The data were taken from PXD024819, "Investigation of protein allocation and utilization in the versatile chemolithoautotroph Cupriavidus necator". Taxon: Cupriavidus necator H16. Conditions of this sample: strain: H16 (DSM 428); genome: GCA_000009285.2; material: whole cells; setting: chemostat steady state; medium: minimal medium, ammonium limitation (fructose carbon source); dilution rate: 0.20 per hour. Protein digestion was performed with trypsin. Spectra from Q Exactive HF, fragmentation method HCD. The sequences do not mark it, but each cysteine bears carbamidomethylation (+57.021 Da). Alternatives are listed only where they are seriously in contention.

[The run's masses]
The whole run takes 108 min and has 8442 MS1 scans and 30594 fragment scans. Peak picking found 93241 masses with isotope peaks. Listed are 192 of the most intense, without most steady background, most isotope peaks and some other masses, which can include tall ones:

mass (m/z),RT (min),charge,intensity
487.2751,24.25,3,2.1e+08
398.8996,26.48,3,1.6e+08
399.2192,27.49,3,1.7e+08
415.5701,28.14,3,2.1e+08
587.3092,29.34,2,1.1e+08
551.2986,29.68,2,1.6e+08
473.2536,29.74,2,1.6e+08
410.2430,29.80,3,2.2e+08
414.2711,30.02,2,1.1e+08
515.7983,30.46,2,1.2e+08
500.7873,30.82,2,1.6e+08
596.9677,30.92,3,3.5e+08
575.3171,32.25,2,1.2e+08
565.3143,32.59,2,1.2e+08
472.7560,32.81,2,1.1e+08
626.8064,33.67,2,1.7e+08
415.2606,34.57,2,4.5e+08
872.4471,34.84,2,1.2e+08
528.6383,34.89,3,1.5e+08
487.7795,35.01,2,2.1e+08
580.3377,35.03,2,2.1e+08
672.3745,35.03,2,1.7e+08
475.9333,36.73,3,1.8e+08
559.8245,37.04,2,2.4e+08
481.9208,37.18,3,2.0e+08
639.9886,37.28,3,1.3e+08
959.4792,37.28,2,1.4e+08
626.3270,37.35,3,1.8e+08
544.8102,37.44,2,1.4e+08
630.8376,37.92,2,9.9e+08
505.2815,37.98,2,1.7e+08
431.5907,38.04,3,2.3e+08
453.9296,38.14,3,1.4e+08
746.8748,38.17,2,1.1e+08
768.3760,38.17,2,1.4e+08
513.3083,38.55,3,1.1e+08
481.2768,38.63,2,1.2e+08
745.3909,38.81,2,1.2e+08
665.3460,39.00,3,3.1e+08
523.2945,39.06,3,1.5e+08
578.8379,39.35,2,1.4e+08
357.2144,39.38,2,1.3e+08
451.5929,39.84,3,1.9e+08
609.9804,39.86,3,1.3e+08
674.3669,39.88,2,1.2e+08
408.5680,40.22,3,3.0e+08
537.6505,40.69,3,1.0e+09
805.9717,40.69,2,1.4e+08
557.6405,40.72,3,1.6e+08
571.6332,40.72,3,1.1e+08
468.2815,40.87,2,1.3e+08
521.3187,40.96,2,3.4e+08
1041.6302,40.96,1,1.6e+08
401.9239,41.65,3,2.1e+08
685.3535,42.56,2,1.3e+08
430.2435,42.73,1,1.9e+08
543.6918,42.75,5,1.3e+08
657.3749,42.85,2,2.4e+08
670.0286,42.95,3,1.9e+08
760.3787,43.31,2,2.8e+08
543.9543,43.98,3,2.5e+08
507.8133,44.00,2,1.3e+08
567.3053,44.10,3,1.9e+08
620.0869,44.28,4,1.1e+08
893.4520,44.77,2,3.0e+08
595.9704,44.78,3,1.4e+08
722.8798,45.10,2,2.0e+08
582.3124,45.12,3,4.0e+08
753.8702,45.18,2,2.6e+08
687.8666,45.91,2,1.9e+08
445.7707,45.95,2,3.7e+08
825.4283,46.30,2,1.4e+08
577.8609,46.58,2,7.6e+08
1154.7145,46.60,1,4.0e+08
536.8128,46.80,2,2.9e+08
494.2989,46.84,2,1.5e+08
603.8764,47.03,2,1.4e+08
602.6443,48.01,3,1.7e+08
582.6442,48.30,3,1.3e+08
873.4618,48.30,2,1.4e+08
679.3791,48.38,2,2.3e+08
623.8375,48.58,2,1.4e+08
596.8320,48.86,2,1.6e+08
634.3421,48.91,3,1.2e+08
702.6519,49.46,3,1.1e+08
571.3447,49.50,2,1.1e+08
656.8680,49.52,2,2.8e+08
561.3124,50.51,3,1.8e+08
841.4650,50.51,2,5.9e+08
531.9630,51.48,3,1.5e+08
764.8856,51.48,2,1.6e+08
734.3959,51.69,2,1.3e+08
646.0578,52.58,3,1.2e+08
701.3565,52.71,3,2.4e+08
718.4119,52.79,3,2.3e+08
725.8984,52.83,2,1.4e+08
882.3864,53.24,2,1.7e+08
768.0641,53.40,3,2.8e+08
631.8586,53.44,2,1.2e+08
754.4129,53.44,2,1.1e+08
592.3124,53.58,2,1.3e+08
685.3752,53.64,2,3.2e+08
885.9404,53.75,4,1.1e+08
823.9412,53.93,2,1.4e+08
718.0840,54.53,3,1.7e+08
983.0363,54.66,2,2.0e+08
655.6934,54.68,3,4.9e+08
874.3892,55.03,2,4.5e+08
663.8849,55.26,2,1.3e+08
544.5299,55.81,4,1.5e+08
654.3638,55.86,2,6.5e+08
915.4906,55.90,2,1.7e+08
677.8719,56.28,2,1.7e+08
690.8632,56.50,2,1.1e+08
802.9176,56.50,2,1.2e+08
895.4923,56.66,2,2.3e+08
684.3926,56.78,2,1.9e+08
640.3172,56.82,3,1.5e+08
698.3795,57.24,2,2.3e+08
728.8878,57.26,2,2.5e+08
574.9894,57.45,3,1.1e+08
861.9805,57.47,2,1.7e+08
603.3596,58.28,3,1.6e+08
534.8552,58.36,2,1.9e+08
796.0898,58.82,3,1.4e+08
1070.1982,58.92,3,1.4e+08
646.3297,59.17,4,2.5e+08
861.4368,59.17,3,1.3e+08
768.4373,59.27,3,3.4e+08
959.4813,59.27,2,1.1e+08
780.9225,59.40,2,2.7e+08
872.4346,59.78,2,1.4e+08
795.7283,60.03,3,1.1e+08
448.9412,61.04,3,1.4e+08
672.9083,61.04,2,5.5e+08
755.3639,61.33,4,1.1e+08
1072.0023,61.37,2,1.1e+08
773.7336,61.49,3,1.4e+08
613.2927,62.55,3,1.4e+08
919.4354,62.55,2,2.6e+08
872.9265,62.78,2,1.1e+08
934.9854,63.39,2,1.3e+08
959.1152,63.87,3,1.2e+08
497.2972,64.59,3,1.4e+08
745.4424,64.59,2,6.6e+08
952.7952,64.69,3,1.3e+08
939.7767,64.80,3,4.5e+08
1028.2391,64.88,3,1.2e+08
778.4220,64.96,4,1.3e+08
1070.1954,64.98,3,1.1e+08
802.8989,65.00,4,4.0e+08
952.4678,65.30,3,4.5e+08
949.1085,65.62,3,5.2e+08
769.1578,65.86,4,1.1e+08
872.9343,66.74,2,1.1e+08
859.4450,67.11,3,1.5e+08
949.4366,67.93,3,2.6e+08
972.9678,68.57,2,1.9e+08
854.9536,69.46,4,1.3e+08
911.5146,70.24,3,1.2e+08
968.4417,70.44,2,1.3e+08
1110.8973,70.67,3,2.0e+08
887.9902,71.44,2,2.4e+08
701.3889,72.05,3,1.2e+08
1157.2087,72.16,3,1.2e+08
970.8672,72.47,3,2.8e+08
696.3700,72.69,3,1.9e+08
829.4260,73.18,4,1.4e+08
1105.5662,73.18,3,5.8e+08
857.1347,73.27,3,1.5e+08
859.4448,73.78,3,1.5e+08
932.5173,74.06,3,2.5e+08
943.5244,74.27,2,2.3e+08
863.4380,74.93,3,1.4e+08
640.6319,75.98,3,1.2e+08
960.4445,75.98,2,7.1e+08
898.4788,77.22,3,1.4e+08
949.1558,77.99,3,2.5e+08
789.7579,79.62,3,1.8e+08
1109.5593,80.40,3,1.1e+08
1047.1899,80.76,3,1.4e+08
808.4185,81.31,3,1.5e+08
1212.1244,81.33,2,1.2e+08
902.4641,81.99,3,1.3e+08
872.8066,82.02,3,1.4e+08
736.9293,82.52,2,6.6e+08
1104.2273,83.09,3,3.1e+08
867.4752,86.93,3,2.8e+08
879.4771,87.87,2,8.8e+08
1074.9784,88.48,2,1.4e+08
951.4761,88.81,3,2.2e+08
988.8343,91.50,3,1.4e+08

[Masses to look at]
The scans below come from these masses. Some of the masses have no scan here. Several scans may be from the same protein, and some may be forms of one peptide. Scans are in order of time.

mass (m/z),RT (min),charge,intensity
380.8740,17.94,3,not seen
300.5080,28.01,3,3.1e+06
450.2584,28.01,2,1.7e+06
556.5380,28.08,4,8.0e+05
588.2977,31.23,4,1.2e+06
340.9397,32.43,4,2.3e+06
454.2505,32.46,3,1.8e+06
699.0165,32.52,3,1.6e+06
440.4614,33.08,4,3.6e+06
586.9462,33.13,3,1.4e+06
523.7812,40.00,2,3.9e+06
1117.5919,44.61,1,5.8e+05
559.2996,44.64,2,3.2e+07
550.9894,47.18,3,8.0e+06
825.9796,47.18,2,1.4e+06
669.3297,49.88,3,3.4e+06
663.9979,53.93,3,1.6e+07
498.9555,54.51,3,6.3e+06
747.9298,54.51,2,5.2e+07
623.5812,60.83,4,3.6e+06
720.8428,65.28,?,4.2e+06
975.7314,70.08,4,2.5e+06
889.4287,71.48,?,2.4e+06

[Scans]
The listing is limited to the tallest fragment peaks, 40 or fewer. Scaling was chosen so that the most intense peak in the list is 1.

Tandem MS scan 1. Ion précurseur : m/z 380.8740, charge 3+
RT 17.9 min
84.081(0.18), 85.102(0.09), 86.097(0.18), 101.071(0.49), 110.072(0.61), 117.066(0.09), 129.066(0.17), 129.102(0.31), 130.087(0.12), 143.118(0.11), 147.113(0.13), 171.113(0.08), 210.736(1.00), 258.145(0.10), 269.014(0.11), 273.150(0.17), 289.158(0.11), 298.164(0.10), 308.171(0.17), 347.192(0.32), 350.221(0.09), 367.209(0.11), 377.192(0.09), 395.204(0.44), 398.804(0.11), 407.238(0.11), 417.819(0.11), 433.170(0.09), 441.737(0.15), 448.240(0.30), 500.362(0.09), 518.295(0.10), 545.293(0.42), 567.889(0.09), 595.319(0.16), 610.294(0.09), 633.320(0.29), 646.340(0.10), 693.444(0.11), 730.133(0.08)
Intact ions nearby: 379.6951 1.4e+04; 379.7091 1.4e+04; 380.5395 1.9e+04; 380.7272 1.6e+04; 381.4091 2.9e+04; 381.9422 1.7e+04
Peak assignments: y1 +K (147.113), y3 +AE (347.192), y4 +T (448.240), y5 +P (545.293), y5(2+) (273.150), y6 +T (646.340), y8(2+) +HV (441.737), b3 +SGI (258.145), b4 +H (395.204), b6 +VT (595.319), b6(2+) (298.164), y1-H2O (129.102), y1-NH3 (130.087), b4-H2O (377.192), b6-H2O(2+) (289.158), a2 (117.066), a4 (367.209), int GI-CO (143.118), int GI (171.113), int GIH (308.171), int IHV (350.221), int GIHV (407.238), imm(K-NH3) (84.081), imm(L/I) (86.097), imm(H) (110.072)
Best hit: SGIHVTPTAEK isolated at M+1
P(correct): 99%
Also possible: none in contention
From: NAD-reducing hydrogenase HoxS subunit beta (hoxH, P22320)

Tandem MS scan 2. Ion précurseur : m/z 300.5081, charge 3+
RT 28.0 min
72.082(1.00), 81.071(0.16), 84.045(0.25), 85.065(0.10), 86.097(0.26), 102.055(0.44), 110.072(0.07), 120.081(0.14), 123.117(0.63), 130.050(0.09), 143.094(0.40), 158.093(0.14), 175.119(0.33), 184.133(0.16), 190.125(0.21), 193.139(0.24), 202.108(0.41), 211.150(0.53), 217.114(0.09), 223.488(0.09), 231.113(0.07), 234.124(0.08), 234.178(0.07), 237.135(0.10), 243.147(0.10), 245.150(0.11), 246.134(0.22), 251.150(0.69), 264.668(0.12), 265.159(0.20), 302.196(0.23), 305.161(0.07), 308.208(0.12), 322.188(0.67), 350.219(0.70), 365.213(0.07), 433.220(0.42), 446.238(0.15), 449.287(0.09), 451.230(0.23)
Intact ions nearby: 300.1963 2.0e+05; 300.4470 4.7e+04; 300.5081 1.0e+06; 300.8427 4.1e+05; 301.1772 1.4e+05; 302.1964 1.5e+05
Peak assignments: y1 +R (175.119), y2 +F (322.188), y3 +E (451.230), b2 +LH (251.150), b3 +V (350.219), b4 +V (449.287), y1-NH3 (158.093), y2-NH3 (305.161), y3-H2O (433.220), y3-H2O(2+) (217.114), int HV (237.135), imm(V) (72.082), imm(E-H2O) (84.045), imm(L/I) (86.097), imm(E) (102.055), imm(H) (110.072), imm(F) (120.081)
Best hit: LHVVEFR
P(correct): 99%
Also possible: none in contention
From: NAD-reducing hydrogenase HoxS subunit beta (hoxH, P22320)

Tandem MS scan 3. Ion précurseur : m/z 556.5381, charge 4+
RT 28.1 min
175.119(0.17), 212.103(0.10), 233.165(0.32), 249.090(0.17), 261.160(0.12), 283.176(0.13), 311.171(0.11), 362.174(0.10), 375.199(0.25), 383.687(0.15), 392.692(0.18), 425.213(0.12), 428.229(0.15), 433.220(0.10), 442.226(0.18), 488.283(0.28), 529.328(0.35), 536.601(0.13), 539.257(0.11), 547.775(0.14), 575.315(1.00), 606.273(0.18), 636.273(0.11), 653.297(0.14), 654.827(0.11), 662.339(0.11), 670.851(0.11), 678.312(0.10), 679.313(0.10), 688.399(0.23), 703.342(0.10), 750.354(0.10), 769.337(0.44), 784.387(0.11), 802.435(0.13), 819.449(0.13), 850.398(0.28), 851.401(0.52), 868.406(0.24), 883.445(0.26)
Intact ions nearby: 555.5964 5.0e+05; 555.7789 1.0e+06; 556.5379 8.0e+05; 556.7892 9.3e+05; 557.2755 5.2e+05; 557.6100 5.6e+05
Peak assignments: y1 +R (175.119), y3 +AE (375.199), y4 +I (488.283), y5 +S (575.315), y6 +L (688.399), y7 +N (802.435), y13(2+) (670.851), b7(2+) (392.692), b8 +V (883.445), b8(2+) (442.226), b11(2+) +PGG (547.775), y13-NH3(2+) (662.339), b7-H2O(2+) (383.687), b8-CH4SO (819.449), b8-H2O(2+) (433.220), b11-NH3(2+) (539.257), int PGG (212.103), int VPGG (311.171), int PGGVN (425.213)
Best hit: KM[+15.9949]HGINSVPGGVNNNLSIAER
P(correct): 90%
Also possible: none in contention
From: NAD-reducing hydrogenase HoxS subunit beta (hoxH, P22320)

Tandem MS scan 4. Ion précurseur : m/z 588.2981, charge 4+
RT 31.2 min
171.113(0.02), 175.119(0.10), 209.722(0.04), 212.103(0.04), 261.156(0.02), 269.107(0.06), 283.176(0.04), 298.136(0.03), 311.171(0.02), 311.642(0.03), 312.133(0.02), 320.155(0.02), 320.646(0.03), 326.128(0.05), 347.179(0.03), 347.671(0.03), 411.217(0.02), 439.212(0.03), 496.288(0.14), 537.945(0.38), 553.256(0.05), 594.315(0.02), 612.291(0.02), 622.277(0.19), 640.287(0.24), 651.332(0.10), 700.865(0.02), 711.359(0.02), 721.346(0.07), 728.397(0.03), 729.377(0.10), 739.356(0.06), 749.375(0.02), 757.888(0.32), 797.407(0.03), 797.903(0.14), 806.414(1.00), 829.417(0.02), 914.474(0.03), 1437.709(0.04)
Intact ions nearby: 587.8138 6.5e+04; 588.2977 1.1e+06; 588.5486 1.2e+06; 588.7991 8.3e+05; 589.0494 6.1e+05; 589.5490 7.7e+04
Peak assignments: y1 +R (175.119), y10(2+) (594.315), y11(2+) +N (651.332), y12(2+) +V (700.865), y13(2+) +G (729.377), y14(2+) +G (757.888), y15(2+) +P (806.414), y15(3+) (537.945), b2 +MH (269.107), b3 +G (326.128), b4 +I (439.212), b5 +N (553.256), b6 +S (640.287), b6(2+) (320.646), b7 +V (739.356), y7-NH3 (829.417), y14-NH3(2+) (749.375), y15-H2O(2+) (797.407), y15-NH3(2+) (797.903), b6-H2O (622.277), b6-H2O(2+) (311.642), b6-NH3(2+) (312.133), b7-H2O (721.346), a3 (298.136), a4 (411.217), a6 (612.291), a7 (711.359), int GI (171.113), int PGG (212.103), int VPGG (311.171)
Best hit: MHGINSVPGGVNNNLSIAERDR
P(correct): 99%
Also possible: none in contention
From: NAD-reducing hydrogenase HoxS subunit beta (hoxH, P22320)

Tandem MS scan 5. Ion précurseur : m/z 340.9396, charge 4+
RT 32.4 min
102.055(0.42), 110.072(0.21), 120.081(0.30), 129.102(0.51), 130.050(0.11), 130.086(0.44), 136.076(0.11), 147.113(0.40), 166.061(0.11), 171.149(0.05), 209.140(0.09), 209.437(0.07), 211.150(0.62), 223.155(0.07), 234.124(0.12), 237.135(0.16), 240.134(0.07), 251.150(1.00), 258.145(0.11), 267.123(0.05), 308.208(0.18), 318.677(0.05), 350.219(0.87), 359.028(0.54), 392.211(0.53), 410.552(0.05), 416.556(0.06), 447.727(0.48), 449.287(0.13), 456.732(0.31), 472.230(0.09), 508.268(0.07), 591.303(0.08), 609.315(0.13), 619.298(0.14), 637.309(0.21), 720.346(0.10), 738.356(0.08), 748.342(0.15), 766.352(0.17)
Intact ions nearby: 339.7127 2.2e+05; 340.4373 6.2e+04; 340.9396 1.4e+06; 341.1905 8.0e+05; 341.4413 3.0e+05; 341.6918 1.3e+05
Against scan 2, the neutral mass is about 461.23 Da heavier. Shared peaks include that scan's b2, b3 and b4.
Peak assignments: y1 +K (147.113), y5(2+) (318.677), y6(2+) +F (392.211), y7(2+) +E (456.732), y10(3+) +HVV (416.556), b2 +LH (251.150), b3 +V (350.219), b4 +V (449.287), y1-H2O (129.102), y1-NH3 (130.086), y2-H2O (258.145), y7-H2O(2+) (447.727), a2 (223.155), int HV-CO (209.140), int HV (237.135), int FRGF (508.268), imm(E) (102.055), imm(H) (110.072), imm(F) (120.081)
Best hit: LHVVEFRGFEK
P(correct): 99%
Also possible: none in contention
From: NAD-reducing hydrogenase HoxS subunit beta (hoxH, P22320)

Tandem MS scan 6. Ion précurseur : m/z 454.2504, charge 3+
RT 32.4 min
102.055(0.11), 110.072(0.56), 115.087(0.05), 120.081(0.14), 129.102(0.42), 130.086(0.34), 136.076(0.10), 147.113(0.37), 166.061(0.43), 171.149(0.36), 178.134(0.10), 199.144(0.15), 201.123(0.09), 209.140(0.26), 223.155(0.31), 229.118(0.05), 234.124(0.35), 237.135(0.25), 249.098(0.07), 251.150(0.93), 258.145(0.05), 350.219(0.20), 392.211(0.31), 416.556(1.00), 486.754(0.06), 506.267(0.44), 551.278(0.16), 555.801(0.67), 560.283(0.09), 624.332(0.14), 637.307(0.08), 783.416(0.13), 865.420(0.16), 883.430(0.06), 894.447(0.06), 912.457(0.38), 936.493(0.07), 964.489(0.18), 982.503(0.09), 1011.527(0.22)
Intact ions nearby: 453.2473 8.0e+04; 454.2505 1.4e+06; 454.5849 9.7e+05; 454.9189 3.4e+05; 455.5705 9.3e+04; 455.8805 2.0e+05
Same neutral mass as scan 5, at another charge and at about the same time. Shared peaks include that scan's b2, b3, y1, y6(2+) and y10(3+).
Peak assignments: y1 +K (147.113), y6 (783.416), y6(2+) (392.211), y7 +E (912.457), y8 +V (1011.527), y8(2+) (506.267), y9(2+) +V (555.801), y10(2+) +H (624.332), y10(3+) (416.556), b2 +LH (251.150), b3 +V (350.219), y1-H2O (129.102), y1-NH3 (130.086), y2-H2O (258.145), y7-H2O (894.447), a2 (223.155), int VV-CO (171.149), int VV (199.144), int VE-CO (201.123), int HV-CO (209.140), int VE (229.118), int HV (237.135), imm(E) (102.055), imm(H) (110.072), imm(F) (120.081)
Best hit: LHVVEFRGFEK
P(correct): 99%
Also possible: none in contention
From: NAD-reducing hydrogenase HoxS subunit beta (hoxH, P22320)

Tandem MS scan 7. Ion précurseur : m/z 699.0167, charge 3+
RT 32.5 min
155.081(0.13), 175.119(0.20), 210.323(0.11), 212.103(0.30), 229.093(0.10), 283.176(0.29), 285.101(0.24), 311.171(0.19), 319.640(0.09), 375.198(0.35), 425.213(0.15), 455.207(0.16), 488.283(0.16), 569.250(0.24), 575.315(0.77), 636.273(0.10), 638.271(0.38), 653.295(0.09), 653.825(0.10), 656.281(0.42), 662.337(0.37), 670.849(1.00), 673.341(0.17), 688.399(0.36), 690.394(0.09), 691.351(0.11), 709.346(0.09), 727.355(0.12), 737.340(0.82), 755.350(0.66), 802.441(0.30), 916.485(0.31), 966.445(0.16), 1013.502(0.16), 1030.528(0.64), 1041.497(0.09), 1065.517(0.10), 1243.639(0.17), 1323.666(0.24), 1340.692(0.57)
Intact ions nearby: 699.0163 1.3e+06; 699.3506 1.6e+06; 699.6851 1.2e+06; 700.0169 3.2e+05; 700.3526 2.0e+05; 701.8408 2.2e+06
Against scan 3, the neutral mass is about 128.10 Da lighter. Shared peaks include scan 3's y1, y3, y4, y5, y6, y7 and y13(2+). Moved by the same mass: scan 3's b8 to 755.350 (b7 here).
Peak assignments: y1 +R (175.119), y3 +AE (375.198), y4 +I (488.283), y5 +S (575.315), y6 +L (688.399), y7 +N (802.441), y8 +N (916.485), y9 +N (1030.528), y12 +GGV (1243.639), y13 +P (1340.692), y13(2+) (670.849), b2 +M[+15.9949]H (285.101), b4 +GI (455.207), b5 +N (569.250), b6 +S (656.281), b7 +V (755.350), b10 +PGG (966.445), b11 +V (1065.517), y9-NH3 (1013.502), y13-NH3 (1323.666), y13-NH3(2+) (662.337), b6-H2O (638.271), b6-H2O(2+) (319.640), b7-CH4SO (691.351), b7-H2O (737.340), a7 (727.355), int PG (155.081), int PGG (212.103), int NN (229.093), int VPGG (311.171), int PGGVN (425.213)
Best hit: M[+15.9949]HGINSVPGGVNNNLSIAER
P(correct): 99%
Also possible: none in contention
From: NAD-reducing hydrogenase HoxS subunit beta (hoxH, P22320)

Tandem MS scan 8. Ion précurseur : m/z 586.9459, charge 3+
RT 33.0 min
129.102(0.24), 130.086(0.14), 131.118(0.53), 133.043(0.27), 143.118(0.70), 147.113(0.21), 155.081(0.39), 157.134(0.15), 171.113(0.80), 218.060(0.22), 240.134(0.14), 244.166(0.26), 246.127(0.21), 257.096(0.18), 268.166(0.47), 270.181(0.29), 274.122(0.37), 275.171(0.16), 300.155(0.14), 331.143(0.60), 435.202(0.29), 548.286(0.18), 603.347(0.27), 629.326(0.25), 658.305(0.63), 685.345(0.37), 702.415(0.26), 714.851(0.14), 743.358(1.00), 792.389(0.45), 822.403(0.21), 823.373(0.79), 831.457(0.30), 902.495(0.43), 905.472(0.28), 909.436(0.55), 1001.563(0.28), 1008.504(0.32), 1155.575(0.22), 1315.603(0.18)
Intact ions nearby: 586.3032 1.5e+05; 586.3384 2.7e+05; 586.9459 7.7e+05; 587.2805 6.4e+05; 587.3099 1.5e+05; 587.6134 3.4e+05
Peak assignments: y1 +K (147.113), y3 +GA (275.171), y4 +C (435.202), y5 +L (548.286), y6 +H (685.345), y7 +H (822.403), y8 +S (909.436), y9 +V (1008.504), y10 +F (1155.575), y11 +C (1315.603), y11(2+) (658.305), y12(2+) +I (714.851), y13(2+) +G (743.358), y14(2+) +C (823.373), b2 +IC (274.122), b3 +G (331.143), y1-H2O (129.102), y1-NH3 (130.086), a2 (246.127), int GI-CO (143.118), int GI (171.113), int CG (218.060), imm(C(cam)) (133.043)
Best hit: ICGICFVSHHLCGAK
P(correct): 99%
Also possible: none in contention
From: NAD-reducing hydrogenase HoxS subunit beta (hoxH, P22320)

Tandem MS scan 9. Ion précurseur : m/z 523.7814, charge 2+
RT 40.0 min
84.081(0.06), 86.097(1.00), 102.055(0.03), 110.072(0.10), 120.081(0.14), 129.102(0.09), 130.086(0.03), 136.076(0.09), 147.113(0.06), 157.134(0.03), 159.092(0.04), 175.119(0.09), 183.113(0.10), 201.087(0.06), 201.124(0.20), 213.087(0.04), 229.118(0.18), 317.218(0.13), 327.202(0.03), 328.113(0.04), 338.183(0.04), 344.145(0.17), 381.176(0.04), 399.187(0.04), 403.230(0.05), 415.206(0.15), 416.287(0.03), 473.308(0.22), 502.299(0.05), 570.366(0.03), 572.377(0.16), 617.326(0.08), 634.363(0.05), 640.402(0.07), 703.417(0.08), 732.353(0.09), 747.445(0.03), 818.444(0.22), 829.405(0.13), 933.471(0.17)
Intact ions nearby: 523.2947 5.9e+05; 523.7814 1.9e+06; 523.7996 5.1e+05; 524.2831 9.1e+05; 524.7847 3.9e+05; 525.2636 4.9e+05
Peak assignments: y1 +K (147.113), y3 +GL (317.218), y4 +V (416.287), y5 +G (473.308), y6 +V (572.377), y7 +M (703.417), y8 +D (818.444), y9 +D (933.471), b2 +LD (229.118), b3 +D (344.145), y1-H2O (129.102), y1-NH3 (130.086), a2 (201.124), int GVGL (327.202), imm(K-NH3) (84.081), imm(L/I) (86.097)
Best hit: LDDMVGVGLK
P(correct): 99%
Also possible: none in contention
From: NAD-reducing hydrogenase HoxS subunit beta (hoxH, P22320)

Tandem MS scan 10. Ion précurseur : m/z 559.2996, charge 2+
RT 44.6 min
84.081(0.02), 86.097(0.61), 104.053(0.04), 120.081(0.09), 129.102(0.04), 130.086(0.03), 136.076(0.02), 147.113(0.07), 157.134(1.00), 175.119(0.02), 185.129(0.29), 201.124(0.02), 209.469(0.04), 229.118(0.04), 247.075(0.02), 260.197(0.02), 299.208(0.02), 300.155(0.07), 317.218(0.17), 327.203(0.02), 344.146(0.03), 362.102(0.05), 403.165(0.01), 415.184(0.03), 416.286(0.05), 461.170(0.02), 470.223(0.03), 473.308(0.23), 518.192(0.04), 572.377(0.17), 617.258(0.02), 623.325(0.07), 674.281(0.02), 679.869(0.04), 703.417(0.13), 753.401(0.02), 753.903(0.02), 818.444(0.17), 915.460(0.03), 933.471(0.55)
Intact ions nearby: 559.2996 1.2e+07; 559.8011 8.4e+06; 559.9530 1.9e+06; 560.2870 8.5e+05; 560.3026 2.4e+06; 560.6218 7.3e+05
Against scan 9, this peptide measures about 71.04 Da heavier. Recurring here: scan 9's y1, y3, y4, y5, y6, y7, y8 and y9. Moved by the same mass: scan 9's b2 to 300.155 (b3 here), b3 to 415.184 (b4 here).
Peak assignments: y1 +K (147.113), y2 +L (260.197), y3 +G (317.218), y4 +V (416.286), y5 +G (473.308), y6 +V (572.377), y7 +M (703.417), y8 +D (818.444), y9 +D (933.471), b2 +AL (185.129), b3 +D (300.155), b4 +D (415.184), y1-H2O (129.102), y1-NH3 (130.086), y3-H2O (299.208), y9-H2O (915.460), a2 (157.134), int LD-CO (201.124), int LD (229.118), int DM (247.075), int GVGL (327.203), int LDD (344.146), int DDM (362.102), int DMVG (403.165), int DDMV (461.170), imm(K-NH3) (84.081), imm(L/I) (86.097), imm(M) (104.053)
Best hit: ALDDMVGVGLK
P(correct): 99%
Also possible: none in contention
From: NAD-reducing hydrogenase HoxS subunit beta (hoxH, P22320)

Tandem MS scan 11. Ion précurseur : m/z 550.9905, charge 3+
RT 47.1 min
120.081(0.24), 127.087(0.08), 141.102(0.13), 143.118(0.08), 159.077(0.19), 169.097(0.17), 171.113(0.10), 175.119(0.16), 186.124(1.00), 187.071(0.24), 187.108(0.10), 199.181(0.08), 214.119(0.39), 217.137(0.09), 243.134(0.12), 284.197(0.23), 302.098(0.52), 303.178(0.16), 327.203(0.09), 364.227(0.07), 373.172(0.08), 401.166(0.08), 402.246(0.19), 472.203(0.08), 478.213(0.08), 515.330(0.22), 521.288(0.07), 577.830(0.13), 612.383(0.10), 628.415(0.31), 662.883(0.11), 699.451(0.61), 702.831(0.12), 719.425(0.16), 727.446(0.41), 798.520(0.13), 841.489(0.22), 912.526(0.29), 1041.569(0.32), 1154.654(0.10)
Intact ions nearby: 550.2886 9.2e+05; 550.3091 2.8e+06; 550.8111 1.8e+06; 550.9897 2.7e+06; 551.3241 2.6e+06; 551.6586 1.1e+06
Peak assignments: y1 +R (175.119), y6 (727.446), y6(2+) (364.227), y7 +N (841.489), y8 +A (912.526), y9 +E (1041.569), y9(2+) (521.288), y10 +I (1154.654), y10(2+) (577.830), y12(2+) +GL (662.883), y13(2+) +L (719.425), b2 +NV (214.119), b3 +L (327.203), y5-H2O (612.383), a2 (186.124), int LG-CO (143.118), int LG (171.113), int IE (243.134), int LGL (284.197)
Best hit: NVLGLIEANPDLVKR
P(correct): 99%
Also possible: none in contention
From: NAD-reducing hydrogenase HoxS subunit beta (hoxH, P22320)

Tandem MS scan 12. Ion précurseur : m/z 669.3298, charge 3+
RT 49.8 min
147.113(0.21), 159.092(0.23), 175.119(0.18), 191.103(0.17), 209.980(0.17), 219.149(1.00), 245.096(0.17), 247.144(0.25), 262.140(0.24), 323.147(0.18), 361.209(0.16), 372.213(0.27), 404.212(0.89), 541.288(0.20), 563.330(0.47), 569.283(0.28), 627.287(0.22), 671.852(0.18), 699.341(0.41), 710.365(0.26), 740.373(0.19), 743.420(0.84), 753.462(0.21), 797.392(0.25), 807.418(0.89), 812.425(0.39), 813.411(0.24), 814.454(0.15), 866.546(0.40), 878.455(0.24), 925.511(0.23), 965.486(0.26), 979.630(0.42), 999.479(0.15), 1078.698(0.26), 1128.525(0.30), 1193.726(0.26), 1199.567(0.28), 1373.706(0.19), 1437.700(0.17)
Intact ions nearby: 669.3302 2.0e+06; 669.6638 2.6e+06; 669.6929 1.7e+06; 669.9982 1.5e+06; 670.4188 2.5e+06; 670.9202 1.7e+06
Peak assignments: y1 +R (175.119), y4 +FLQ (563.330), y5 +M[+15.9949] (710.365), y6 +P (807.418), y6(2+) (404.212), y7 +A (878.455), y11 (1437.700), b2 +FV (247.144), b5 +QGH (569.283), b7 +PF (813.411), b8 +W (999.479), b9 +E (1128.525), b10 +A (1199.567), y6-CH4SO (743.420), y6-CH4SO(2+) (372.213), y7-CH4SO (814.454), y11-CH4SO (1373.706), a2 (219.149), a5 (541.288), int PM[+15.9949] (245.096), int QGH (323.147), imm(W) (159.092)
Best hit: FVQGHPFWEAPM[+15.9949]FLQR
P(correct): 99%
Also possible: none in contention
From: NAD-reducing hydrogenase HoxS subunit beta (hoxH, P22320)
Likely also present: HFDQVIGVSVLLSVDNHK (3+), giving y1 (147.113), b5 (627.287), y6 (699.341), b6 (740.373), b7 (797.392), y7 (812.425), y8 (925.511)

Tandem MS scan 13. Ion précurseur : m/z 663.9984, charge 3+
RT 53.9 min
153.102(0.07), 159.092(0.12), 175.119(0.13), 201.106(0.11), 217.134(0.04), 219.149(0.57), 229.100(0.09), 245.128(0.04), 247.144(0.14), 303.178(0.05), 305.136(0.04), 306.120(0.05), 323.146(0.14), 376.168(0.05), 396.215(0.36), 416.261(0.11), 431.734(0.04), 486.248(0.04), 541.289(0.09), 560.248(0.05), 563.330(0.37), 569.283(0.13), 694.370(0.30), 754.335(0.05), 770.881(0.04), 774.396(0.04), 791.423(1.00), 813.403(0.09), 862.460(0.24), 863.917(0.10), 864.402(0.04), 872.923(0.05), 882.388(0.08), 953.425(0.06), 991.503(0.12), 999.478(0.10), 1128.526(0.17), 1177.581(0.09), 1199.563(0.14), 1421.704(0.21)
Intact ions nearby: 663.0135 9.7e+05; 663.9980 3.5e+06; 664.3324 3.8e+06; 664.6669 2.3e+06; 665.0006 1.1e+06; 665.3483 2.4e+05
Compared with scan 12, the neutral mass is about 15.99 Da lighter. Shared peaks include that scan's b2, b5, b7, b8, b9, b10, y1 and y4. Shifted by that mass, divided by the ion's charge: scan 12's y5 to 694.370, y6 to 791.423, y6(2+) to 396.215, y7 to 862.460, y11 to 1421.704.
Peak assignments: y1 +R (175.119), y2 +Q (303.178), y3 +L (416.261), y4 +F (563.330), y5 +M (694.370), y6 +P (791.423), y6(2+) (396.215), y7 +A (862.460), y7(2+) (431.734), y8 +E (991.503), y9 +W (1177.581), y11 +PF (1421.704), b2 +FV (247.144), b5 +QGH (569.283), b7 +PF (813.403), b8 +W (999.478), b9 +E (1128.526), b10 +A (1199.563), y6-NH3 (774.396), y12-H2O(2+) (770.881), y14-NH3(2+) (863.917), a2 (219.149), a5 (541.289), int PM-CO (201.106), int PF-CO (217.134), int PM (229.100), int PF (245.128), int QGH (323.146), int PMF (376.168), int PFWE (560.248), imm(W) (159.092)
Best hit: FVQGHPFWEAPMFLQR
P(correct): 99%
Also possible: none in contention
From: NAD-reducing hydrogenase HoxS subunit beta (hoxH, P22320)

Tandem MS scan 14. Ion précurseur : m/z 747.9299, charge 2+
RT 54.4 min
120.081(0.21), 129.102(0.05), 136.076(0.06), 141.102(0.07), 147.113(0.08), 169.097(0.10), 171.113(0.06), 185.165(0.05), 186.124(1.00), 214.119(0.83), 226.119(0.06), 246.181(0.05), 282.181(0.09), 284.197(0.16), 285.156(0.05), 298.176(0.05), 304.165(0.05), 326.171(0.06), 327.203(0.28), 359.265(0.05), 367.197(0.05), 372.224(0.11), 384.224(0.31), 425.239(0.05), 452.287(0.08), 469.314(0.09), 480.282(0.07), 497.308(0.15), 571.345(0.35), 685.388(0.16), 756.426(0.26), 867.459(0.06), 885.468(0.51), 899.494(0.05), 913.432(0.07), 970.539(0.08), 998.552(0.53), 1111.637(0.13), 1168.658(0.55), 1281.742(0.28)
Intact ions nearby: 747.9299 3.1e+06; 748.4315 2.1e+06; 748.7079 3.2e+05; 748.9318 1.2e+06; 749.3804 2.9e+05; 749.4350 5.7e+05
Relative to scan 11, this peptide measures about 156.10 Da lighter. Recurring here: that scan's b2 and b3. Shifted by that mass: that scan's y6 to 571.345 (y5 here), y7 to 685.388 (y6 here), y8 to 756.426 (y7 here), y9 to 885.468 (y8 here), y10 to 998.552 (y9 here).
Peak assignments: y1 +K (147.113), y2 +V (246.181), y3 +L (359.265), y5 +PD (571.345), y6 +N (685.388), y7 +A (756.426), y8 +E (885.468), y9 +I (998.552), y10 +L (1111.637), y11 +G (1168.658), y12 +L (1281.742), b2 +NV (214.119), b3 +L (327.203), b4 +G (384.224), b5 +L (497.308), y1-H2O (129.102), y8-H2O (867.459), b4-NH3 (367.197), b5-NH3 (480.282), a2 (186.124), a5 (469.314), int LG (171.113), int LGL (284.197), int PDL (326.171), int PDLV (425.239)
Best hit: NVLGLIEANPDLVK
P(correct): 99%
Also possible: none in contention
From: NAD-reducing hydrogenase HoxS subunit beta (hoxH, P22320)

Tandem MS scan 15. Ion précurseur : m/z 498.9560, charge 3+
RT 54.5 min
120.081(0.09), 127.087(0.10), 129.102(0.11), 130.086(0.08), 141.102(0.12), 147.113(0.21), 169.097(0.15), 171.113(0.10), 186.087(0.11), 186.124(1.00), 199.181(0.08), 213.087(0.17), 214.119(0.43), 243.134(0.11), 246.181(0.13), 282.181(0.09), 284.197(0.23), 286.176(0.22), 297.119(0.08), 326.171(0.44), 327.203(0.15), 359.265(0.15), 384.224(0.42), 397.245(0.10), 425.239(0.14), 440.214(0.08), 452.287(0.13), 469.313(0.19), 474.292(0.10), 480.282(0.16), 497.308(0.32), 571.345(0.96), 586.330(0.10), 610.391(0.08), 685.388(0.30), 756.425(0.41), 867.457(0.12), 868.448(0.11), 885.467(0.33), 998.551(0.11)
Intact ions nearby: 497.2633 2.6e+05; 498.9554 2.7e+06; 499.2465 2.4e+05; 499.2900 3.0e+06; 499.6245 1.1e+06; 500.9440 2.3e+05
Same neutral mass as scan 14, at another charge and at about the same time. Shared peaks include scan 14's y1, y2, y3, y5, y6, y7, y8 and y9.
Peak assignments: y1 +K (147.113), y2 +V (246.181), y3 +L (359.265), y4 +D (474.292), y5 +P (571.345), y5(2+) (286.176), y6 +N (685.388), y7 +A (756.425), y8 +E (885.467), y9 +I (998.551), b2 +NV (214.119), b3 +L (327.203), b4 +G (384.224), b5 +L (497.308), b6 +I (610.391), y1-H2O (129.102), y1-NH3 (130.086), y8-H2O (867.457), y8-NH3 (868.448), b5-NH3 (480.282), a2 (186.124), a5 (469.313), int LG (171.113), int AN (186.087), int PD (213.087), int IE (243.134), int LGL (284.197), int PDL (326.171), int PDLV (425.239), int NPDL (440.214)
Best hit: NVLGLIEANPDLVK
P(correct): 99%
Also possible: none in contention
From: NAD-reducing hydrogenase HoxS subunit beta (hoxH, P22320)

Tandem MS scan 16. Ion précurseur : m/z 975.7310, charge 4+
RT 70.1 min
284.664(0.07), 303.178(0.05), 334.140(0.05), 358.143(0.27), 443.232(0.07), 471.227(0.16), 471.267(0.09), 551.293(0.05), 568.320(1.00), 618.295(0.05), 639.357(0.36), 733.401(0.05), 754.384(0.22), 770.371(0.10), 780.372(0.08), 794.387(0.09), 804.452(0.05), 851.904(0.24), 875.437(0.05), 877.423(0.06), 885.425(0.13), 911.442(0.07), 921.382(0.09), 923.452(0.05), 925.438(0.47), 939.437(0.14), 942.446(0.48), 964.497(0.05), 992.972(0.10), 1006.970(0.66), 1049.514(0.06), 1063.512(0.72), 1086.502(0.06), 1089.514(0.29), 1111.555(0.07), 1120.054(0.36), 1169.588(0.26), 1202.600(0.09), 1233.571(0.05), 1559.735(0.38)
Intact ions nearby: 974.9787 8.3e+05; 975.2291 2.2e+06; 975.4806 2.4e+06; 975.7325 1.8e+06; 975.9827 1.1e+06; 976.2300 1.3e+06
Peak assignments: y2 +QR (303.178), y4 +PA (471.267), y5 +P (568.320), y5(2+) (284.664), y6 +A (639.357), y7 +D (754.384), y8 +M (885.425), y9 +G (942.446), y10 +F (1089.514), y11 +L (1202.600), y14 +PEM (1559.735), y14(2+) (780.372), y24(3+) (923.452), b14(2+) (770.371), b15(2+) +Y (851.904), b16(2+) +F (925.438), b17(2+) +Y (1006.970), b18(2+) +L (1063.512), b19(2+) +I (1120.054), b20(2+) +V (1169.588), y5-NH3 (551.293), int PEM (358.143), int PEML (471.227), int PEMLF (618.295)
Best hit: LGHYAQMLQSHTTAYFYLIVPEMLFGMDAPPAQR isolated at M+3
P(correct): 99%
Also possible: none in contention
From: NAD-reducing hydrogenase HoxS subunit beta (hoxH, P22320)

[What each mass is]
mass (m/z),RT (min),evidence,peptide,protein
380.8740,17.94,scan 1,SGIHVTPTAEK isolated at M+1,hoxH
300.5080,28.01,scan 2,LHVVEFR,hoxH
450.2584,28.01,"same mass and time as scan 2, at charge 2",LHVVEFR,hoxH
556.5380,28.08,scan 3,KM[+15.9949]HGINSVPGGVNNNLSIAER,hoxH
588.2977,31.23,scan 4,MHGINSVPGGVNNNLSIAERDR,hoxH
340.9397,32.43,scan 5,LHVVEFRGFEK,hoxH
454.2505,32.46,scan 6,LHVVEFRGFEK,hoxH
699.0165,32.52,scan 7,M[+15.9949]HGINSVPGGVNNNLSIAER,hoxH
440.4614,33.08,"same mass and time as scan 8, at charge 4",ICGICFVSHHLCGAK,hoxH
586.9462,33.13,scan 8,ICGICFVSHHLCGAK,hoxH
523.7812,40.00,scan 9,LDDMVGVGLK,hoxH
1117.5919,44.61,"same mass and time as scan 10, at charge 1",ALDDMVGVGLK,hoxH
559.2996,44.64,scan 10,ALDDMVGVGLK,hoxH
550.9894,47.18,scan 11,NVLGLIEANPDLVKR,hoxH
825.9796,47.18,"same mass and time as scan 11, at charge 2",NVLGLIEANPDLVKR,hoxH
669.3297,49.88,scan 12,FVQGHPFWEAPM[+15.9949]FLQR,hoxH
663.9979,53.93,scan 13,FVQGHPFWEAPMFLQR,hoxH
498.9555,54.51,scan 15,NVLGLIEANPDLVK,hoxH
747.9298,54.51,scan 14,NVLGLIEANPDLVK,hoxH
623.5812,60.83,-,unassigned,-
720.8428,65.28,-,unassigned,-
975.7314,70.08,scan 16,LGHYAQMLQSHTTAYFYLIVPEMLFGMDAPPAQR isolated at M+3,hoxH
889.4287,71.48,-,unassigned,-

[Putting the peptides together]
- Scans 1, 2, 3, 4, 5, 6, 7, 8, 9, 10, 11, 12, 13, 14, 15 and 16: 13 peptides of NAD-reducing hydrogenase HoxS subunit beta (hoxH, P22320). These scans cover residues 34-97, 101-149 and 168-190 of its 488 residues.